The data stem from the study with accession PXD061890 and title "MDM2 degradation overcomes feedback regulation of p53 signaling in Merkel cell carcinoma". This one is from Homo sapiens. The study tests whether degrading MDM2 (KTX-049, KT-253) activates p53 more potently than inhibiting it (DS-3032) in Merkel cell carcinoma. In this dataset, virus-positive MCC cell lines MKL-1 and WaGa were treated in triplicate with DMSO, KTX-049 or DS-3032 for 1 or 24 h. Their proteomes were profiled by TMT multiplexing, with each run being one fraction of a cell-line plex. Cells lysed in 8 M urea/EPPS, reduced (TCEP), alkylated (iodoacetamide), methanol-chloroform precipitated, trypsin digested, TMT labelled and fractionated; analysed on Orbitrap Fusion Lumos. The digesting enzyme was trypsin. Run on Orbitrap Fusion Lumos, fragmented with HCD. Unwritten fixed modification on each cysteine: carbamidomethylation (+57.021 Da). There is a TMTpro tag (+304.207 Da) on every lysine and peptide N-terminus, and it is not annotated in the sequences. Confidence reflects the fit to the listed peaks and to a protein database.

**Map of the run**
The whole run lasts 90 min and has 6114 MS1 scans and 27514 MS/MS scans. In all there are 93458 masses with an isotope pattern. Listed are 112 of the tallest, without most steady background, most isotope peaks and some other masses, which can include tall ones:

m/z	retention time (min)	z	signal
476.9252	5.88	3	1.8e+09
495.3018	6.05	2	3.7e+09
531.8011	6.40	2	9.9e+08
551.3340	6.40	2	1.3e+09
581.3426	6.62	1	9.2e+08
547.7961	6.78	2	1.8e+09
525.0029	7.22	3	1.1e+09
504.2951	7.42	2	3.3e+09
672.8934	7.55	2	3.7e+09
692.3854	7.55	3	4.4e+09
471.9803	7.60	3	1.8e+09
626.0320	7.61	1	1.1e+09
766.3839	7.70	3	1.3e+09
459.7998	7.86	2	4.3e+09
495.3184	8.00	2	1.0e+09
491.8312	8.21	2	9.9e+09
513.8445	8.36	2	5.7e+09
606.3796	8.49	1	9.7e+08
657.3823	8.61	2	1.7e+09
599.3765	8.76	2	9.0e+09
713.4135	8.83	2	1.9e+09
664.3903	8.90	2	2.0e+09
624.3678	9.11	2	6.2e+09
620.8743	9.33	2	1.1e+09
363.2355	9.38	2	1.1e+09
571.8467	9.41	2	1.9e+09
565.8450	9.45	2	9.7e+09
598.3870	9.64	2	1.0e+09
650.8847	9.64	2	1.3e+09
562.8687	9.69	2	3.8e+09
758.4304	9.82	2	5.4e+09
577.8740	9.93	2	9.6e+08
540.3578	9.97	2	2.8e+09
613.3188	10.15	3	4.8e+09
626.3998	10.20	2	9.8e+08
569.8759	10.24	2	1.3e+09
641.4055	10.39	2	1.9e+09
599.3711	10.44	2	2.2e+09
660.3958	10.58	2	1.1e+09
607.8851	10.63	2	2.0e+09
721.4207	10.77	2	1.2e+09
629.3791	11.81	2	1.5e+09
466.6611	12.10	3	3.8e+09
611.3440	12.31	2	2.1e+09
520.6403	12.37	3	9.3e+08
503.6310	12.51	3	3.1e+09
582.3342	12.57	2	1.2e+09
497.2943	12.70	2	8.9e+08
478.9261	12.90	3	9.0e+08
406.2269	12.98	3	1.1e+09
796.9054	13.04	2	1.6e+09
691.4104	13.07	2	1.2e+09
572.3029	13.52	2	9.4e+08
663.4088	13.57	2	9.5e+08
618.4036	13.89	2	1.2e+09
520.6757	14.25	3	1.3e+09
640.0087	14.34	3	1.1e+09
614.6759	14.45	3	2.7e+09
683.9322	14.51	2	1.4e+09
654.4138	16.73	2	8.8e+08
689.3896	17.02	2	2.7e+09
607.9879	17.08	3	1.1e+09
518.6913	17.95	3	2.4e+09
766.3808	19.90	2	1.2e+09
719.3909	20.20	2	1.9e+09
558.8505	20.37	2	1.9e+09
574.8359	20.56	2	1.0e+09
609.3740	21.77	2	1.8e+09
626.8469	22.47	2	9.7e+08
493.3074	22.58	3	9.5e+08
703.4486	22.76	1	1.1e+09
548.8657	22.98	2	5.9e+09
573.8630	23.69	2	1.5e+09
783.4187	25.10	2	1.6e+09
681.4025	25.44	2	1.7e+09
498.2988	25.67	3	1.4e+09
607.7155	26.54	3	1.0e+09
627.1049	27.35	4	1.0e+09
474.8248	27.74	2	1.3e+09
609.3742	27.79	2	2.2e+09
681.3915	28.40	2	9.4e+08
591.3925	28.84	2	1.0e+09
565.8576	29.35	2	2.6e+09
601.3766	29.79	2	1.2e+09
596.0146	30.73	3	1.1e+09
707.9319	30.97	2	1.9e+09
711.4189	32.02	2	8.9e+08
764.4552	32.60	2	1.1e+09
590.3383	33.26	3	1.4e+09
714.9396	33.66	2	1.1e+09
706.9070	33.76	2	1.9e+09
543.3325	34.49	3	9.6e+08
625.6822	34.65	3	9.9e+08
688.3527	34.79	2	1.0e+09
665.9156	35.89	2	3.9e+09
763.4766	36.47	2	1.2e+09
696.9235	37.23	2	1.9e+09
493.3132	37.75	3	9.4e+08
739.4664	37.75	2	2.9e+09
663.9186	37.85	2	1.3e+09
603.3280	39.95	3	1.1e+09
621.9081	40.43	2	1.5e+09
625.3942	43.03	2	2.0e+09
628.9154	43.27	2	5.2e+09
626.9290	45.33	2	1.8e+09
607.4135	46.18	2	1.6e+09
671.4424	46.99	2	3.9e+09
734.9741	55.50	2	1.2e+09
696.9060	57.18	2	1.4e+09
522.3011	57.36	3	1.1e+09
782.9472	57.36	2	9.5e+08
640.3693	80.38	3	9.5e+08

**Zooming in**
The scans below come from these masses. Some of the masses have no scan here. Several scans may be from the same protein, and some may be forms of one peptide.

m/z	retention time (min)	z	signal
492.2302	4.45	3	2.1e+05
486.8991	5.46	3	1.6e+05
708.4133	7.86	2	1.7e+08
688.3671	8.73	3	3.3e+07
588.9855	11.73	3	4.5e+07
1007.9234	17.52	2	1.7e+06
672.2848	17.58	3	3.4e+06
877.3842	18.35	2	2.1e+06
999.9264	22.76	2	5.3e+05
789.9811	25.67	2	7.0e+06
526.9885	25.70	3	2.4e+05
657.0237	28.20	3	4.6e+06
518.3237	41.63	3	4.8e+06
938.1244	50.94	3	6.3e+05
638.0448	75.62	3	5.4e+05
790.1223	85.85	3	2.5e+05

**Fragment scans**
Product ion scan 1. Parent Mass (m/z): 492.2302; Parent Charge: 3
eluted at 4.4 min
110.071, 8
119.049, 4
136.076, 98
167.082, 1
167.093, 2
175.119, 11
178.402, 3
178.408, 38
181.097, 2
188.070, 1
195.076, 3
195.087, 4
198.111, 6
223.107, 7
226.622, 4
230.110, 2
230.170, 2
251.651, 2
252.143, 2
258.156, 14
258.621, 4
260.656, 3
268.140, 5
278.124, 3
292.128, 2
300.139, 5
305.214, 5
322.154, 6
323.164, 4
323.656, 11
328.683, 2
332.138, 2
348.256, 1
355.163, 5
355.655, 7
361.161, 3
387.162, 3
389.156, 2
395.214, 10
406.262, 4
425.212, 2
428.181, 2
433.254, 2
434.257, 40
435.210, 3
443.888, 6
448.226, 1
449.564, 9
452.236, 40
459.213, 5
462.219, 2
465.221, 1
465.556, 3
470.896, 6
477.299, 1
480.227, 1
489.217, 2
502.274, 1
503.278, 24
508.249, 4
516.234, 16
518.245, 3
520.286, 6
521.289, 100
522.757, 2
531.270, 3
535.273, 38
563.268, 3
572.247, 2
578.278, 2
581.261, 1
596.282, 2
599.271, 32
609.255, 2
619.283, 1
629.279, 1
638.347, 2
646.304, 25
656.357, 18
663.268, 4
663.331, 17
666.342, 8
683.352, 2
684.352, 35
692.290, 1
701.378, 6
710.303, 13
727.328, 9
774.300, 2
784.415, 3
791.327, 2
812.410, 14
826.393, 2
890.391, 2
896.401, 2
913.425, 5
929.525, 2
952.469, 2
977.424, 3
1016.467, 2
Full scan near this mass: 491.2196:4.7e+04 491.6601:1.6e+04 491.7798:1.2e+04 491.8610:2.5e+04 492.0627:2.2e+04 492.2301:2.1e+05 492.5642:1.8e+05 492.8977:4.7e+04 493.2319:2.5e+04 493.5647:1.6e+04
What each peak is: 175.12 [y1 +R], 322.15 [y2 +M[+15.9949]], 459.21 [y3 +H], 230.11 [y3(2+)], 516.23 [y4 +G], 258.62 [y4(2+)], 663.27 [y5 +M[+15.9949]], 332.14 [y5(2+)], 791.33 [y6 +Q], 434.26 [b1 +E], 521.29 [b2 +S], 684.35 [b3 +Y], 812.41 [b4 +Q], 1016.47 [b6 +M[+15.9949]G], 258.16 [y2-64], 395.21 [y3-64], 198.11 [y3-64(2+)], 452.24 [y4-64], 226.62 [y4-64(2+)], 599.27 [y5-64], 300.14 [y5-64(2+)], 727.33 [y6-64], 774.30 [y6-17], 890.39 [y7-64], 977.42 [y8-64], 503.28 [b2-18], 666.34 [b3-18], 952.47 [b6-64], 406.26 [a1], 656.36 [a3], 784.42 [a4], 470.90 [precursor-64(3+)], 167.09 [GH-28 internal], 195.09 [GH internal], 292.13 [YQ internal], 110.07 [Imm-H], 136.08 [Imm-Y], 305.21 [tag ion]
Putative peptide: ESYQM[+15.9949]GHM[+15.9949]R 0.99
From: Disintegrin and metalloproteinase domain-containing protein 10 (ADAM10, O14672)

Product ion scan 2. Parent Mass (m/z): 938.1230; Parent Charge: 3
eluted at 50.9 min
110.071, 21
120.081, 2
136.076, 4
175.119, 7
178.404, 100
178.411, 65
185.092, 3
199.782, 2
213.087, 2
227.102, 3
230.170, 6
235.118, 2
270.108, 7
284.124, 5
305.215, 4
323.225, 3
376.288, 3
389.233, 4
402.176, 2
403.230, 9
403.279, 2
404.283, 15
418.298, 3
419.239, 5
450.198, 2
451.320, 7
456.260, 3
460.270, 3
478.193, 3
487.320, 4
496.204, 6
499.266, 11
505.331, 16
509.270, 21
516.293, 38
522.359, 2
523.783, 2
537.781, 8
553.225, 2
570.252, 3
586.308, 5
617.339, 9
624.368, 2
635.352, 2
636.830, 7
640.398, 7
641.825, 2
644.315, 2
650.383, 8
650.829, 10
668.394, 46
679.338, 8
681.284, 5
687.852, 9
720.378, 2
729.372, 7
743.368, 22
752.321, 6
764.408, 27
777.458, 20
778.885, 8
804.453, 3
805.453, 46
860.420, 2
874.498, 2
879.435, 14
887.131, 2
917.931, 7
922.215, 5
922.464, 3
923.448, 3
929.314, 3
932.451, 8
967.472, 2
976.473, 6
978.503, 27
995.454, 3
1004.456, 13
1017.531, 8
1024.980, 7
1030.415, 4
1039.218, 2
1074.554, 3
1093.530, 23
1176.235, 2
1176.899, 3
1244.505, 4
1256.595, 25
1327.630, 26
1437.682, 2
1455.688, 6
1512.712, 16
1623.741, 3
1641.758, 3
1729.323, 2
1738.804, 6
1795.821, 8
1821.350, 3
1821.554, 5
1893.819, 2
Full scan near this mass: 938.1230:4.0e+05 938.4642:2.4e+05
What each peak is: 175.12 [y1 +R], 419.24 [y3 +PF], 516.29 [y4 +P], 617.34 [y5 +T], 764.41 [y6 +F], 879.44 [y7 +D], 978.50 [y8 +V], 1093.53 [y9 +D], 1256.60 [y10 +Y], 1327.63 [y11 +A], 1455.69 [y12 +Q], 1512.71 [y13 +G], 1641.76 [y14 +E], 1738.80 [y15 +P], 1795.82 [y16 +G], 1004.46 [y18(2+) +PD], 404.28 [b1 +V], 505.33 [b2 +T], 668.39 [b3 +Y], 805.45 [b4 +H], 403.23 [b4(2+)], 1017.53 [b6 +PD], 509.27 [b6(2+)], 1074.55 [b7 +G], 537.78 [b7(2+)], 586.31 [b8(2+) +P], 650.83 [b9(2+) +E], 679.34 [b10(2+) +G], 743.37 [b11(2+) +Q], 778.89 [b12(2+) +A], 860.42 [b13(2+) +Y], 917.93 [b14(2+) +D], 967.47 [b15(2+) +V], 1024.98 [b16(2+) +D], 499.27 [y4-17], 1437.68 [y12-18], 1623.74 [y14-18], 1893.82 [y17-17], 995.45 [y18-18(2+)], 487.32 [b2-18], 650.38 [b3-18], 641.83 [b9-18(2+)], 376.29 [a1], 640.40 [a3], 777.46 [a4], 932.45 [precursor-17(3+)], 185.09 [PD-28 internal], 213.09 [PD internal], 227.10 [PE internal], 235.12 [HP internal], 270.11 [PDG internal], 284.12 [GPE internal], 402.18 [TYH internal], 478.19 [QAYD internal], 496.20 [PDGPE internal], 553.23 [PDGPEG internal], 110.07 [Imm-H], 120.08 [Imm-F], 136.08 [Imm-Y], 305.22 [tag ion]
Putative peptide: VTYHPDGPEGQAYDVDFTPPFR 0.99
From: Lysine--tRNA ligase (KARS1, Q15046)

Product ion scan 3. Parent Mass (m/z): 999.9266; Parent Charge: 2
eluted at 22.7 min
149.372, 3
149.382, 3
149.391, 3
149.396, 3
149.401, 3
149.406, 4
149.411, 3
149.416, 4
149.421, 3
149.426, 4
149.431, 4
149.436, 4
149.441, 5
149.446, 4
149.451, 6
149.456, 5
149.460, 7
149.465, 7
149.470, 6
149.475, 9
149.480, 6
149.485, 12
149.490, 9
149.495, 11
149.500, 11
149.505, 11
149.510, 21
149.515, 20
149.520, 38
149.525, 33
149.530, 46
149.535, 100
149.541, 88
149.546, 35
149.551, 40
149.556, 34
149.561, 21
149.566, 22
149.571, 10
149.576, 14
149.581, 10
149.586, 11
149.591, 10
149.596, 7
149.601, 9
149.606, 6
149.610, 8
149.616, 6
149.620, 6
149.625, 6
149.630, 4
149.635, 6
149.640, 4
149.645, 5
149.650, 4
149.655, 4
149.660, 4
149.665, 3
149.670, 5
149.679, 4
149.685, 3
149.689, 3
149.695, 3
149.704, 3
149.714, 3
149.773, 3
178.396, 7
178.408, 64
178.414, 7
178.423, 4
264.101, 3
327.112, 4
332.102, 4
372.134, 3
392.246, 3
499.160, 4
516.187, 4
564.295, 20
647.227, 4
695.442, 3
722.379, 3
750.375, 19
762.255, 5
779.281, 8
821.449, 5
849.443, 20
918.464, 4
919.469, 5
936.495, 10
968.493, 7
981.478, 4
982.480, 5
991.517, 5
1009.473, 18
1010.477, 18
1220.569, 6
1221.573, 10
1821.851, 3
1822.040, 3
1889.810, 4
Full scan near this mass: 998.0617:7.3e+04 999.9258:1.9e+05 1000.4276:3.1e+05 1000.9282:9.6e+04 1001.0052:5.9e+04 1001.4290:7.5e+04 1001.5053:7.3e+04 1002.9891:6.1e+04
What each peak is: 264.10 [y2 +MN], 779.28 [y7], 392.25 [b1 +S], 564.30 [b3 +GD], 750.38 [b4 +W], 849.44 [b5 +V], 1009.47 [b6 +C], 1220.57 [b8 +PN], 762.26 [y7-17], 722.38 [a4], 821.45 [a5], 981.48 [a6], 1010.48 [b6 M+1]
Putative peptide: SGDWVCPNPSCGNMN 0.70; else something else 0.30
From: TATA-binding protein-associated factor 2N (TAF15, Q92804), if the peptide is right

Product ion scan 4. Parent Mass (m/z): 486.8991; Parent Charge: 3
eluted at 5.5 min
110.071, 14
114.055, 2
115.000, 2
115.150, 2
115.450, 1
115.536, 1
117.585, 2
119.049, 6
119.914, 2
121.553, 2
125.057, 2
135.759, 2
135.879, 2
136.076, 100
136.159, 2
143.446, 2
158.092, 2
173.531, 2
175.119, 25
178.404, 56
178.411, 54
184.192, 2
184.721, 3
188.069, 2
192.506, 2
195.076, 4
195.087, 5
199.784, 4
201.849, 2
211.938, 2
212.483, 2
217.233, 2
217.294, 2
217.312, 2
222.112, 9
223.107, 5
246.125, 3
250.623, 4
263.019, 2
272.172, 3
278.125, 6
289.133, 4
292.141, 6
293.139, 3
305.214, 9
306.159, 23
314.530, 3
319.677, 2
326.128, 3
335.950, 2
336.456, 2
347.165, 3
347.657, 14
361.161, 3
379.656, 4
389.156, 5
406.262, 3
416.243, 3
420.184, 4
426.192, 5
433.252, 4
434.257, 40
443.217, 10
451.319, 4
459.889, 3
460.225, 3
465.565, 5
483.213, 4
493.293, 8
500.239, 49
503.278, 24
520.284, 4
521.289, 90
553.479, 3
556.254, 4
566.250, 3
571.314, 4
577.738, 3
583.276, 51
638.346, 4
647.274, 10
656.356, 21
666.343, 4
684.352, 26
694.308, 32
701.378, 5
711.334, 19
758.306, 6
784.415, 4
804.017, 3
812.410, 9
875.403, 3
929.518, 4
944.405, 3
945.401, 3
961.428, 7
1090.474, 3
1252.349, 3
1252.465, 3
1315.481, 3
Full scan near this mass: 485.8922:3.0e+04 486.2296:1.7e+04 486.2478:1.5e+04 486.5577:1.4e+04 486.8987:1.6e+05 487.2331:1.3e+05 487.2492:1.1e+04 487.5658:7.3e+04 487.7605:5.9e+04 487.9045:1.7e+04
Compared with scan 1, this peptide measures about 15.99 Da lighter. Recurring here: that scan's b1, b2, b3, b4 and y1. Moved by the same mass, divided by the ion's charge: that scan's y2 to 306.16, y3 to 443.22, y3(2+) to 222.11, y4 to 500.24, y4(2+) to 250.62.
What each peak is: 175.12 [y1 +R], 306.16 [y2 +M], 443.22 [y3 +H], 222.11 [y3(2+)], 500.24 [y4 +G], 250.62 [y4(2+)], 647.27 [y5 +M[+15.9949]], 434.26 [b1 +E], 521.29 [b2 +S], 684.35 [b3 +Y], 812.41 [b4 +Q], 158.09 [y1-17], 289.13 [y2-17], 426.19 [y3-17], 483.21 [y4-17], 583.28 [y5-64], 711.33 [y6-64], 758.31 [y6-17], 379.66 [y6-17(2+)], 961.43 [y8-64], 503.28 [b2-18], 666.34 [b3-18], 406.26 [a1], 493.29 [a2], 656.36 [a3], 784.42 [a4], 465.57 [precursor-64(3+)], 195.09 [GH internal], 326.13 [GHM internal], 110.07 [Imm-H], 136.08 [Imm-Y], 305.21 [tag ion]
Putative peptide: ESYQM[+15.9949]GHMR 0.99
From: Disintegrin and metalloproteinase domain-containing protein 10 (ADAM10, O14672)

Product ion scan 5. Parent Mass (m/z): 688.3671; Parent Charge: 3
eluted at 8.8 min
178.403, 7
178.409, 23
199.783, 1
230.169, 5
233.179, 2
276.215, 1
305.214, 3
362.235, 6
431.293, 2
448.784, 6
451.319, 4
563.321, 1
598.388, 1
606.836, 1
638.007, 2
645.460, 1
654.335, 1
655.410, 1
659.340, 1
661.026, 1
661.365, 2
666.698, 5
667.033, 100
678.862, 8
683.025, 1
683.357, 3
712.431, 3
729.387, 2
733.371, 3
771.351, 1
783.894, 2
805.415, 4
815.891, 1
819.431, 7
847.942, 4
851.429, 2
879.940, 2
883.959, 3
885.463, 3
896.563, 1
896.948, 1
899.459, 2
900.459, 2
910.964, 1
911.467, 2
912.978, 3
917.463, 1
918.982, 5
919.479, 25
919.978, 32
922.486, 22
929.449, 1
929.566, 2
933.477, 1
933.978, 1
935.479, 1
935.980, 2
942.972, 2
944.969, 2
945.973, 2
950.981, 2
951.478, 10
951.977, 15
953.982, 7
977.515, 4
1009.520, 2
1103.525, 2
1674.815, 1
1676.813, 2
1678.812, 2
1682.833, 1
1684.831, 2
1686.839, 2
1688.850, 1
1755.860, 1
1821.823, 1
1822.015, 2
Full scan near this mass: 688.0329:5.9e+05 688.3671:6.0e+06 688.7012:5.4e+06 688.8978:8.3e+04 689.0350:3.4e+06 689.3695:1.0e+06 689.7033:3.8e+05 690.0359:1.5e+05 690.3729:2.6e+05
What each peak is: 451.32 [y1 +K], 598.39 [y2 +F], 655.41 [y3 +G], 712.43 [y4 +G], 896.56 [y5 +R[+28.0313]], 448.78 [y5(2+)], 563.32 [y8(2+) +GGD], 606.84 [y9(2+) +S], 678.86 [y11(2+) +GS], 729.39 [y12(2+) +T], 362.24 [b1 +G], 851.43 [b6], 1684.83 [y14-17], 1103.53 [b10-64], 431.29 [a2], 667.03 [precursor-64(3+)], 305.21 [tag ion]
Putative peptide: GPM[+15.9949]TGSSGGDR[+28.0313]GGFK 0.40; else something else 0.60
From: TATA-binding protein-associated factor 2N (TAF15, Q92804), if the peptide is right

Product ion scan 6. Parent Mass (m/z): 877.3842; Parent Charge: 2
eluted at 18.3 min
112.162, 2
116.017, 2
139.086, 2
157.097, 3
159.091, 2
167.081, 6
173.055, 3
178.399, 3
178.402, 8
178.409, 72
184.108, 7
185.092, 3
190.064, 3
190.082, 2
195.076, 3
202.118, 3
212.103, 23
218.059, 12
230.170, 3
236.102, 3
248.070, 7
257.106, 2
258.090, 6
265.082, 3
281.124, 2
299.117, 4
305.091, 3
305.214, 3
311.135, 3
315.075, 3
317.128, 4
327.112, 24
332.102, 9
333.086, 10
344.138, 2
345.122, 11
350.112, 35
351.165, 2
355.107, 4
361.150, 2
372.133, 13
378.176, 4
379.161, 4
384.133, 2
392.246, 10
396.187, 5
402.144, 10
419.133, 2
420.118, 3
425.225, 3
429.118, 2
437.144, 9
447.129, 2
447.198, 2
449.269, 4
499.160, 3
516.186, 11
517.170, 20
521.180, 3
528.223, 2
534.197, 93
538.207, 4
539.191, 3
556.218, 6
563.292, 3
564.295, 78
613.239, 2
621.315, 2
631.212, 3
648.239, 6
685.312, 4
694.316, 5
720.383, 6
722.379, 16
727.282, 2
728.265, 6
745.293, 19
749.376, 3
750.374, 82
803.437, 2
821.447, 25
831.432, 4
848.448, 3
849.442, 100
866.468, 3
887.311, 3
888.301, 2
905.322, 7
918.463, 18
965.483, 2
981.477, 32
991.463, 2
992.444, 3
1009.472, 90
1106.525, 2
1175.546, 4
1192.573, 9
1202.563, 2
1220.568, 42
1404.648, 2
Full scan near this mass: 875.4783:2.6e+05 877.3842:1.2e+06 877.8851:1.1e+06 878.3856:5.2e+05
What each peak is: 190.08 [y2 +GN], 350.11 [y3 +C], 437.14 [y4 +S], 534.20 [y5 +P], 648.24 [y6 +N], 745.29 [y7 +P], 905.32 [y8 +C], 392.25 [b1 +S], 449.27 [b2 +G], 564.30 [b3 +D], 750.37 [b4 +W], 849.44 [b5 +V], 1009.47 [b6 +C], 1106.53 [b7 +P], 1220.57 [b8 +N], 1404.65 [b10 +PS], 173.06 [y2-17], 332.10 [y3-18], 333.09 [y3-17], 419.13 [y4-18], 420.12 [y4-17], 516.19 [y5-18], 517.17 [y5-17], 631.21 [y6-17], 727.28 [y7-18], 728.27 [y7-17], 887.31 [y8-18], 888.30 [y8-17], 831.43 [b5-18], 991.46 [b6-18], 1202.56 [b8-18], 722.38 [a4], 821.45 [a5], 981.48 [a6], 1192.57 [a8], 157.10 [PS-28 internal], 167.08 [PS-18 internal], 184.11 [PN-28 internal], 185.09 [PS internal], 190.06 [CG-28 internal], 212.10 [PN internal], 218.06 [CG internal], 248.07 [SC internal], 258.09 [CP internal], 305.09 [SCG internal], 327.11 [PSC-18 internal], 345.12 [PSC internal], 372.13 [CPN internal], 396.19 [PNPS internal], 402.14 [PSCG internal], 556.22 [PNPSC internal], 613.24 [PNPSCG internal], 159.09 [Imm-W], 305.21 [tag ion]
Putative peptide: SGDWVCPNPSCGN 0.99
From: TATA-binding protein-associated factor 2N (TAF15, Q92804)

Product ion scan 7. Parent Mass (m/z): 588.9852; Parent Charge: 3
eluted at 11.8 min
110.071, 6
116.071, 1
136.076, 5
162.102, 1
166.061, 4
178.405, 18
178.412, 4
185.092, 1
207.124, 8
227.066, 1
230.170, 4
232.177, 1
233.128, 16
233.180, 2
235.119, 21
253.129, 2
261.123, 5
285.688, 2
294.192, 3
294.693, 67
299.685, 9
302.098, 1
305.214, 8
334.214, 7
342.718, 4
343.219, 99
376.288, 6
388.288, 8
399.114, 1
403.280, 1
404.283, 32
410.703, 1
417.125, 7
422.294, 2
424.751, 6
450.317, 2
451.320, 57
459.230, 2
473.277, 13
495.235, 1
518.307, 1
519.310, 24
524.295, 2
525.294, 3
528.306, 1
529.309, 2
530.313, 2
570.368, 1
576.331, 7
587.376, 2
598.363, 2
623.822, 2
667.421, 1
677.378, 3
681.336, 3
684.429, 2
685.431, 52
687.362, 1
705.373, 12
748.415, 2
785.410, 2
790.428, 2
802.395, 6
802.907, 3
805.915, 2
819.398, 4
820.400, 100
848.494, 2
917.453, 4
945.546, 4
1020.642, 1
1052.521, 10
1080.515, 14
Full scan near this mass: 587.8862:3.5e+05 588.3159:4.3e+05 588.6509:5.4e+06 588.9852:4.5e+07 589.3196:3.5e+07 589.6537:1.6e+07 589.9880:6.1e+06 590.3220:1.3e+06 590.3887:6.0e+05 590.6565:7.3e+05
What each peak is: 451.32 [y1 +K], 294.69 [y2(2+) +H], 685.43 [y3 +P], 343.22 [y3(2+)], 848.49 [y4 +Y], 424.75 [y4(2+)], 945.55 [y5 +P], 473.28 [y5(2+)], 623.82 [y8(2+) +GED], 681.34 [y9(2+) +N[+0.9840]], 404.28 [b1 +V], 519.31 [b2 +N[+0.9840]], 576.33 [b3 +G], 705.37 [b4 +E], 820.40 [b5 +D], 917.45 [b6 +P], 1080.52 [b7 +Y], 570.37 [y2-18], 667.42 [y3-18], 687.36 [b4-18], 802.40 [b5-18], 376.29 [a1], 677.38 [a4], 1052.52 [a7], 207.12 [PH-28 internal], 233.13 [PY-28 internal], 235.12 [PH internal], 261.12 [PY internal], 302.10 [N[+0.9840]GE internal], 417.13 [N[+0.9840]GED internal], 495.24 [PYPH internal], 110.07 [Imm-H], 136.08 [Imm-Y], 305.21 [tag ion]
Putative peptide: VN[+0.9840]GEDPYPHK 0.99
From: Lysine--tRNA ligase (KARS1, Q15046)

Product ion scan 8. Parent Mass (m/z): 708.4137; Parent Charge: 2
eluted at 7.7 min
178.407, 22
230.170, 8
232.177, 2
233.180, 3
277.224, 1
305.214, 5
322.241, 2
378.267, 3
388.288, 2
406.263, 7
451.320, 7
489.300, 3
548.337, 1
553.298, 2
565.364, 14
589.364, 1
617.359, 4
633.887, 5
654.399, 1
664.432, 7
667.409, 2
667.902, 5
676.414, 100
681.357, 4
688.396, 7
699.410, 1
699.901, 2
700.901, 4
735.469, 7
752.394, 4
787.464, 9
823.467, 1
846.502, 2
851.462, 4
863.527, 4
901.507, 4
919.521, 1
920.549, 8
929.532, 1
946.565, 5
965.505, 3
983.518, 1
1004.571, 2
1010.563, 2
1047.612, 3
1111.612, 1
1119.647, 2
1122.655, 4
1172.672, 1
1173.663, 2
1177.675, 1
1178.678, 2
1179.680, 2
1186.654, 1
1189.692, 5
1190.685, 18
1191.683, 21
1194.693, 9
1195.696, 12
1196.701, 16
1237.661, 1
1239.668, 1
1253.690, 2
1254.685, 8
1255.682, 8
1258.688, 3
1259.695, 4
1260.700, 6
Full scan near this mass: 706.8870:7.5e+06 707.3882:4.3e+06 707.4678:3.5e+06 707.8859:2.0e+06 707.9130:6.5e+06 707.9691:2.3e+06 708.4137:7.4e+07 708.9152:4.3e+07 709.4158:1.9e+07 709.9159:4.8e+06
What each peak is: 451.32 [y1 +K], 565.36 [y2 +N], 664.43 [y3 +V], 735.47 [y4 +A], 863.53 [y5 +Q], 1010.56 [y6 +M[+15.9949]], 406.26 [b1 +T], 553.30 [b2 +M[+15.9949]], 681.36 [b3 +Q], 752.39 [b4 +A], 851.46 [b5 +V], 965.51 [b6 +N], 548.34 [y2-17], 846.50 [y5-17], 946.57 [y6-64], 489.30 [b2-64], 617.36 [b3-64], 688.40 [b4-64], 787.46 [b5-64], 901.51 [b6-64], 378.27 [a1], 823.47 [a5], 676.41 [precursor-64(2+)], 699.41 [precursor-18(2+)], 699.90 [precursor-17(2+)], 305.21 [tag ion]
Putative peptide: TM[+15.9949]QAVNK 0.99
From: Charged multivesicular body protein 2b (CHMP2B, Q9UQN3)

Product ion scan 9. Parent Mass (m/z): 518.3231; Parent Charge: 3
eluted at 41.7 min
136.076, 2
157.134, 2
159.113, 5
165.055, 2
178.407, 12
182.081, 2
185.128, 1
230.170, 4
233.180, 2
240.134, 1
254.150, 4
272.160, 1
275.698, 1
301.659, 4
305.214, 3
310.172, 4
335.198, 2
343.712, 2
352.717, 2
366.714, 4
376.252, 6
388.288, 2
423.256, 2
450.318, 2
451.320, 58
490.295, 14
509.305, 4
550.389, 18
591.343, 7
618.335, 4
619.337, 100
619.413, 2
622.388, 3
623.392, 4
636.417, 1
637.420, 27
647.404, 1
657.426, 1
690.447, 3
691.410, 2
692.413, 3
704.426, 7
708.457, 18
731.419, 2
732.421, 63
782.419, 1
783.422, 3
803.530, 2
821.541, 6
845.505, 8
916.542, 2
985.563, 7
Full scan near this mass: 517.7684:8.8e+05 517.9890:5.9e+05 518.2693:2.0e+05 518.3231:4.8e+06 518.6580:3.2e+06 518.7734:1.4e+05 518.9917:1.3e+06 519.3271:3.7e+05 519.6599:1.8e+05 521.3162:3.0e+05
What each peak is: 451.32 [y1 +K], 550.39 [y2 +V], 275.70 [y2(2+)], 637.42 [y3 +S], 708.46 [y4 +A], 821.54 [y5 +L], 376.25 [b1 +A], 490.30 [b2 +N], 619.34 [b3 +E], 732.42 [b4 +I], 845.51 [b5 +L], 916.54 [b6 +A], 619.41 [y3-18], 690.45 [y4-18], 803.53 [y5-18], 985.56 [b7-18], 591.34 [a3], 704.43 [a4], 157.13 [LA-28 internal], 185.13 [LA internal], 254.15 [LAS-18 internal], 272.16 [LAS internal], 305.21 [tag ion]
Putative peptide: ANEILASVK 0.99
From: Podocalyxin (PODXL, O00592)

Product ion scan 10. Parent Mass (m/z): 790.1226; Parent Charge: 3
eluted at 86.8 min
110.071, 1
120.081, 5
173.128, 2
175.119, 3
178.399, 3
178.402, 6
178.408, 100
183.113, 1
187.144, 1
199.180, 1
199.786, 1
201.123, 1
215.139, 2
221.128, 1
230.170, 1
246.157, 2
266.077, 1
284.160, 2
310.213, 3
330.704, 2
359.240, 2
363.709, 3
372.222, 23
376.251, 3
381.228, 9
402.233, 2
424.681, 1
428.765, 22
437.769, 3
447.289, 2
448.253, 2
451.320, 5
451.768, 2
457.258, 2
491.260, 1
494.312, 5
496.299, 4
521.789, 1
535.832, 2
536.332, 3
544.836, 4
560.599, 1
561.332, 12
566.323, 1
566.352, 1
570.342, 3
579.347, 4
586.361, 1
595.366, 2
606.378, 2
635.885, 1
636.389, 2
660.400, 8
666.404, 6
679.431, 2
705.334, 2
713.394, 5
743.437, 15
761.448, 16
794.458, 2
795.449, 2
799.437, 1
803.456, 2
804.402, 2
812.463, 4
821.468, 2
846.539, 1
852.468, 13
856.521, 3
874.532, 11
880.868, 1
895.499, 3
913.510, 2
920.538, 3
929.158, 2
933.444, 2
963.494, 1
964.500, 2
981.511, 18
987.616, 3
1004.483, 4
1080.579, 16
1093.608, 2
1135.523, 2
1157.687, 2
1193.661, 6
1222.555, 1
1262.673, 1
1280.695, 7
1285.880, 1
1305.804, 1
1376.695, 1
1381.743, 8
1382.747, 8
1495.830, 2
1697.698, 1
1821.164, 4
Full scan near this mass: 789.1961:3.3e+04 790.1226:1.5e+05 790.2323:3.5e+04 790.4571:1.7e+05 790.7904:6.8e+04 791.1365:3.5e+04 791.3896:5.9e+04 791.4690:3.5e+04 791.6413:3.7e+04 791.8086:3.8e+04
What each peak is: 175.12 [y1 +R], 246.16 [y2 +A], 359.24 [y3 +L], 496.30 [y4 +H], 595.37 [y5 +V], 666.40 [y6 +A], 795.45 [y7 +E], 852.47 [y8 +G], 981.51 [y9 +E], 491.26 [y9(2+)], 1080.58 [y10 +V], 1193.66 [y11 +L], 1280.70 [y12 +S], 1381.74 [y13 +T], 376.25 [b1 +A], 447.29 [b2 +A], 561.33 [b3 +N], 660.40 [b4 +V], 761.45 [b5 +T], 874.53 [b6 +L], 987.62 [b7 +L], 963.49 [y9-18], 1262.67 [y12-18], 743.44 [b5-18], 856.52 [b6-18], 1157.69 [b9-18], 846.54 [a6], 110.07 [Imm-H], 964.50 [y9-18 M+1], 1382.75 [y13 M+1]
Putative peptide: AANVTLLTSLVEGEAVHLAR 0.99
From: Transcription factor AP-2-alpha (TFAP2A, P05549) (or a close relative)

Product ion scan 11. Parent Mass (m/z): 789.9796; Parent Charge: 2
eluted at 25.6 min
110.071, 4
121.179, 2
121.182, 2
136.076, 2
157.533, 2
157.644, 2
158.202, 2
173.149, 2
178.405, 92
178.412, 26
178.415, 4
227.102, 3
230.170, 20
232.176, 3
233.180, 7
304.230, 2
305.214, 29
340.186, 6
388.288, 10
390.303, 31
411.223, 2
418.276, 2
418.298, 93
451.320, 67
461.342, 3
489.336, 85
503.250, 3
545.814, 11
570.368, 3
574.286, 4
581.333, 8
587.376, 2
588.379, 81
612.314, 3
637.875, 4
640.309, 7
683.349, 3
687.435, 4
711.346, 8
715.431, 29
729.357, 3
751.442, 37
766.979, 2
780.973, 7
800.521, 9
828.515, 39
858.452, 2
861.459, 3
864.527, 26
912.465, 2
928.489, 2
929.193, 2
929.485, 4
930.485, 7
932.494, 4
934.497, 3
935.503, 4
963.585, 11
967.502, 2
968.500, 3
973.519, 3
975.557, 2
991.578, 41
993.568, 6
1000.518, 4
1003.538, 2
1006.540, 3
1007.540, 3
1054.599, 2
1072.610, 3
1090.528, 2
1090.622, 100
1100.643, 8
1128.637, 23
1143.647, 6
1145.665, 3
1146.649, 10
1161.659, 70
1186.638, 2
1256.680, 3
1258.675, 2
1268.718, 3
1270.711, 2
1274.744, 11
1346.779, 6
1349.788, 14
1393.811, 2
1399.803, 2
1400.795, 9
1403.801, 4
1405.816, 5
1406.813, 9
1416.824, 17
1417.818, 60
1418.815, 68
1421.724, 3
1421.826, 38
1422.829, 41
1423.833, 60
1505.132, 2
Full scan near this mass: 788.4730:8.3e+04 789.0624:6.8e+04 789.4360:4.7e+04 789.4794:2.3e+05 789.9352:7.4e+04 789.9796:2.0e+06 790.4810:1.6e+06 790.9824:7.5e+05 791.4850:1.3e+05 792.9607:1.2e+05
What each peak is: 451.32 [y1 +K], 588.38 [y2 +H], 751.44 [y3 +Y], 864.53 [y4 +L], 993.57 [y5 +E], 1090.62 [y6 +P], 545.81 [y6(2+)], 1161.66 [y7 +A], 581.33 [y7(2+)], 418.30 [b1 +I], 489.34 [b2 +A], 715.43 [b4 +PE], 828.52 [b5 +L], 991.58 [b6 +Y], 1128.64 [b7 +H], 570.37 [y2-18], 975.56 [y5-18], 1072.61 [y6-18], 1143.65 [y7-18], 390.30 [a1], 461.34 [a2], 687.44 [a4], 800.52 [a5], 963.59 [a6], 1100.64 [a7], 780.97 [precursor-18(2+)], 227.10 [PE internal], 340.19 [PEL internal], 411.22 [APEL internal], 503.25 [PELY internal], 640.31 [PELYH internal], 110.07 [Imm-H], 136.08 [Imm-Y], 305.21 [tag ion]
Putative peptide: IAPELYHK 0.99
From: Lysine--tRNA ligase (KARS1, Q15046)

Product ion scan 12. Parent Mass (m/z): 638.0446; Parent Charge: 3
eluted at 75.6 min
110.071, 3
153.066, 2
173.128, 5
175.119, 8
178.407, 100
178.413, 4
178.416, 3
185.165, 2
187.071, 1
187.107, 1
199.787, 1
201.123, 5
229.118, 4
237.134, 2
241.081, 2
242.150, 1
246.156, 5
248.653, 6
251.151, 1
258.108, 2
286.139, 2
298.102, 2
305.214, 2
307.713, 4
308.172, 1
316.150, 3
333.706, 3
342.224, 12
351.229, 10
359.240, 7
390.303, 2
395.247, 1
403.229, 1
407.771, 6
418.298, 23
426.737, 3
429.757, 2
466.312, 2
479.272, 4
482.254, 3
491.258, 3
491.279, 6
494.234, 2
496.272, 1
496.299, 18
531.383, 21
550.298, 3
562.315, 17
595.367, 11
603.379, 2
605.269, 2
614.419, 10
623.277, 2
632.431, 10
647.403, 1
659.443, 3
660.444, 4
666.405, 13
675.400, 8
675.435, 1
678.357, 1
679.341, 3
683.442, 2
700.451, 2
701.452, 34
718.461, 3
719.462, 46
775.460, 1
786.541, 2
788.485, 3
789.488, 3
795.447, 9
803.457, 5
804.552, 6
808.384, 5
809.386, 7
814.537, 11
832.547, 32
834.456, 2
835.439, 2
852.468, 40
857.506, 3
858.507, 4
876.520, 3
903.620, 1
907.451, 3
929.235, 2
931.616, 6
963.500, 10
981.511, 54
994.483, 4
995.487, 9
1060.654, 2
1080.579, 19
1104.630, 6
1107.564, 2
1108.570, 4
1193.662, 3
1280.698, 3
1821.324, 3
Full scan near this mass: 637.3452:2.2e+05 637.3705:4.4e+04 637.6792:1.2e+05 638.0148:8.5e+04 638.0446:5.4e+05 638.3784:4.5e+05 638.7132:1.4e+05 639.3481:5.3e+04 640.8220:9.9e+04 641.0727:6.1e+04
Relative to scan 10, this peptide measures about 456.23 Da lighter. The peaks in common include scan 10's y6, y7, y8, y9, y9(2+), y10, y11 and y12. Moved by the same mass: scan 10's b6 to 418.30 (b1 here), b7 to 531.38 (b2 here).
What each peak is: 175.12 [y1 +R], 246.16 [y2 +A], 359.24 [y3 +L], 496.30 [y4 +H], 248.65 [y4(2+)], 595.37 [y5 +V], 666.41 [y6 +A], 333.71 [y6(2+)], 795.45 [y7 +E], 852.47 [y8 +G], 426.74 [y8(2+)], 981.51 [y9 +E], 491.26 [y9(2+)], 1080.58 [y10 +V], 1193.66 [y11 +L], 1280.70 [y12 +S], 418.30 [b1 +L], 531.38 [b2 +L], 632.43 [b3 +T], 719.46 [b4 +S], 832.55 [b5 +L], 931.62 [b6 +V], 1060.65 [b7 +E], 479.27 [y4-17], 834.46 [y8-18], 835.44 [y8-17], 963.50 [y9-18], 482.25 [y9-18(2+)], 614.42 [b3-18], 701.45 [b4-18], 814.54 [b5-18], 390.30 [a1], 804.55 [a5], 903.62 [a6], 173.13 [SL-28 internal], 187.07 [EG internal], 201.12 [SL internal], 229.12 [VE internal], 237.13 [VH internal], 251.15 [HL internal], 258.11 [GEA internal], 286.14 [VEG internal], 308.17 [AVH internal], 110.07 [Imm-H], 305.21 [tag ion]
Putative peptide: LLTSLVEGEAVHLAR 0.99
From: Transcription factor AP-2-alpha (TFAP2A, P05549) (or a close relative)

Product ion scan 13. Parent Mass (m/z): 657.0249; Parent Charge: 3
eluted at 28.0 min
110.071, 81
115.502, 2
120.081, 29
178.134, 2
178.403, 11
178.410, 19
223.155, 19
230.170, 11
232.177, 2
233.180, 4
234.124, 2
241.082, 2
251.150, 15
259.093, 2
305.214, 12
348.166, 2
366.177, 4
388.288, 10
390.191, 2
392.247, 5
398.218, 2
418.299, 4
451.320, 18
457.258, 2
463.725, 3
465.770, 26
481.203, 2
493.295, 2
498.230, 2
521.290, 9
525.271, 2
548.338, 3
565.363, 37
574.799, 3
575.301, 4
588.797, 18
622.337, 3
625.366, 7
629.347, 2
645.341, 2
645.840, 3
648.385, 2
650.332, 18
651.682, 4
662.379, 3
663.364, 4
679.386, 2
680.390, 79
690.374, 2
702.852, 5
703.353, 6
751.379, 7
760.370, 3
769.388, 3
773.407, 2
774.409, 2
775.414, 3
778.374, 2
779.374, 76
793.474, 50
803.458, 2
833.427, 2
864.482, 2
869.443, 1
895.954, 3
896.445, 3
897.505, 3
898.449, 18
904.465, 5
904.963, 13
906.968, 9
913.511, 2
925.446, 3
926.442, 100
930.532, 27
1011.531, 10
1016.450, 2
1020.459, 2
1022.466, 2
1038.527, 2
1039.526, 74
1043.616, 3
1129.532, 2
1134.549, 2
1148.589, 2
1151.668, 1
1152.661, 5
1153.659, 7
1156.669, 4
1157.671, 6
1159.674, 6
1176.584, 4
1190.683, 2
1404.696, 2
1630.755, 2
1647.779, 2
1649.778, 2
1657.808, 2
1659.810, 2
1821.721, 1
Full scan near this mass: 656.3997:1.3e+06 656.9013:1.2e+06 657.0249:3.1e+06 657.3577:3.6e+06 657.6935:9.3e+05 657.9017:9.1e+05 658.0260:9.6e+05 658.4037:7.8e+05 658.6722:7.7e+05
What each peak is: 451.32 [y1 +K], 565.36 [y2 +N], 680.39 [y3 +N[+0.9840]], 793.47 [y4 +I], 930.53 [y5 +H], 465.77 [y5(2+)], 1043.62 [y6 +I], 1190.68 [y7 +F], 392.25 [b1 +S], 521.29 [b2 +E], 650.33 [b3 +E], 779.37 [b4 +E], 926.44 [b5 +F], 1039.53 [b6 +I], 1176.58 [b7 +H], 588.80 [b7(2+)], 645.34 [b8(2+) +I], 1404.70 [b9 +N[+0.9840]], 702.85 [b9(2+)], 548.34 [y2-17], 662.38 [y3-18], 663.36 [y3-17], 913.51 [y5-17], 457.26 [y5-17(2+)], 493.30 [a2], 622.34 [a3], 751.38 [a4], 898.45 [a5], 1011.53 [a6], 1148.59 [a7], 223.16 [IH-28 internal], 241.08 [EE-18 internal], 251.15 [IH internal], 259.09 [EE internal], 366.18 [HIN[+0.9840] internal], 398.22 [FIH internal], 110.07 [Imm-H], 120.08 [Imm-F], 305.21 [tag ion], 645.84 [b8(2+) M+1], 703.35 [b9(2+) M+1]
Putative peptide: SEEEFIHIN[+0.9840]NK 0.99
From: Lysine--tRNA ligase (KARS1, Q15046)

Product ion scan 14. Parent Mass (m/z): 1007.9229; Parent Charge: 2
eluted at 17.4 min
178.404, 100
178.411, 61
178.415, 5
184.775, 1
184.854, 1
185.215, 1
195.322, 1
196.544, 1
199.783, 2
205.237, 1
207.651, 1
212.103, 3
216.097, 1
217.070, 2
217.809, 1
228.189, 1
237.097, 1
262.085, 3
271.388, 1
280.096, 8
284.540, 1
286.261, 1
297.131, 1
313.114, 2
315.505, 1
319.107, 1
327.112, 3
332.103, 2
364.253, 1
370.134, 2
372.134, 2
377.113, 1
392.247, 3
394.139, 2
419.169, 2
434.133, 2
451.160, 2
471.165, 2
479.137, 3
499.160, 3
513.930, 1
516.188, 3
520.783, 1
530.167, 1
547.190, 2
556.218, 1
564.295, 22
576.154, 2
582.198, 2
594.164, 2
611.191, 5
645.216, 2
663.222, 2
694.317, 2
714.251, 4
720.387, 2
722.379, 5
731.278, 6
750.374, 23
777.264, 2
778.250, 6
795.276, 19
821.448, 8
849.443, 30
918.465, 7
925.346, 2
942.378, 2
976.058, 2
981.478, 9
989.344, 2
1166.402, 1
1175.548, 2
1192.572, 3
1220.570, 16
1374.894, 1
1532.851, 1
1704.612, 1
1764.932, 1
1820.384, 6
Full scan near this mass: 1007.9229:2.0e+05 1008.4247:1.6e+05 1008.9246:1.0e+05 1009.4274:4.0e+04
Against scan 6, the neutral mass is about 261.08 Da heavier. The peaks in common include that scan's b1, b3, b4, b5 and b8. Moved by the same mass: scan 6's y2 to 451.16 (y4 here), y3 to 611.19 (y5 here), y5 to 795.28 (y7 here), y8 to 1166.40 (y10 here).
What each peak is: 280.10 [y2 +M[+15.9949]N], 394.14 [y3 +N], 451.16 [y4 +G], 611.19 [y5 +C], 795.28 [y7 +PS], 1166.40 [y10 +CPN], 392.25 [b1 +S], 564.30 [b3 +GD], 750.37 [b4 +W], 849.44 [b5 +V], 1220.57 [b8 +CPN], 216.10 [y2-64], 262.09 [y2-18], 377.11 [y3-17], 434.13 [y4-17], 547.19 [y5-64], 594.16 [y5-17], 731.28 [y7-64], 777.26 [y7-18], 778.25 [y7-17], 942.38 [y9-64], 989.34 [y9-17], 364.25 [a1], 722.38 [a4], 821.45 [a5], 1192.57 [a8], 319.11 [GNM[+15.9949] internal], 332.10 [CGN internal], 372.13 [CPN internal], 479.14 [CGNM[+15.9949] internal], 516.19 [PSCGN internal], 556.22 [PNPSC internal], 663.22 [PSCGNM[+15.9949] internal]
Putative peptide: SGDWVCPNPSCGNM[+15.9949]N 0.99
From: TATA-binding protein-associated factor 2N (TAF15, Q92804)

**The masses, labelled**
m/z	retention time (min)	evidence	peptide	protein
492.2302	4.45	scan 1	ESYQM[+15.9949]GHM[+15.9949]R	ADAM10
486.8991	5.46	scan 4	ESYQM[+15.9949]GHMR	ADAM10
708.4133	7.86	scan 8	TM[+15.9949]QAVNK	CHMP2B
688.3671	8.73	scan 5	GPM[+15.9949]TGSSGGDR[+28.0313]GGFK (only a guess)	TAF15, if the peptide is right
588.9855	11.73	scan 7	VN[+0.9840]GEDPYPHK	KARS1
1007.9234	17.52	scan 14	SGDWVCPNPSCGNM[+15.9949]N	TAF15
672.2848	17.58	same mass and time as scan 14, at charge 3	SGDWVCPNPSCGNM[+15.9949]N	TAF15
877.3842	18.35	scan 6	SGDWVCPNPSCGN	TAF15
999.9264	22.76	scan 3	SGDWVCPNPSCGNMN (uncertain)	TAF15, if the peptide is right
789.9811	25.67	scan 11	IAPELYHK	KARS1
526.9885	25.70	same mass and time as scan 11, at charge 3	IAPELYHK	KARS1
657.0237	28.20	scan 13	SEEEFIHIN[+0.9840]NK	KARS1
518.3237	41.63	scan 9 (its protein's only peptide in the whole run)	ANEILASVK	PODXL (rests on one peptide)
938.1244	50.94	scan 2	VTYHPDGPEGQAYDVDFTPPFR	KARS1
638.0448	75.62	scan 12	LLTSLVEGEAVHLAR	TFAP2A (or a close relative)
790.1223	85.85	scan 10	AANVTLLTSLVEGEAVHLAR	TFAP2A (or a close relative)

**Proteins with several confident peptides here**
- Scans 2, 7, 11 and 13: 4 peptides of Lysine--tRNA ligase (KARS1, Q15046). These scans cover residues 89-98, 165-175, 298-305 and 371-392 of its 597 residues.
- Scans 6 and 14: 2 peptides of TATA-binding protein-associated factor 2N (TAF15, Q92804). These scans cover residues 355-369 of its 592 residues. Scans 3 and 5 may belong here too.
- Scans 10 and 12: 2 peptides of Transcription factor AP-2-alpha (TFAP2A, P05549). These scans cover residues 283-302 of its 437 residues. Each could also come from a close relative.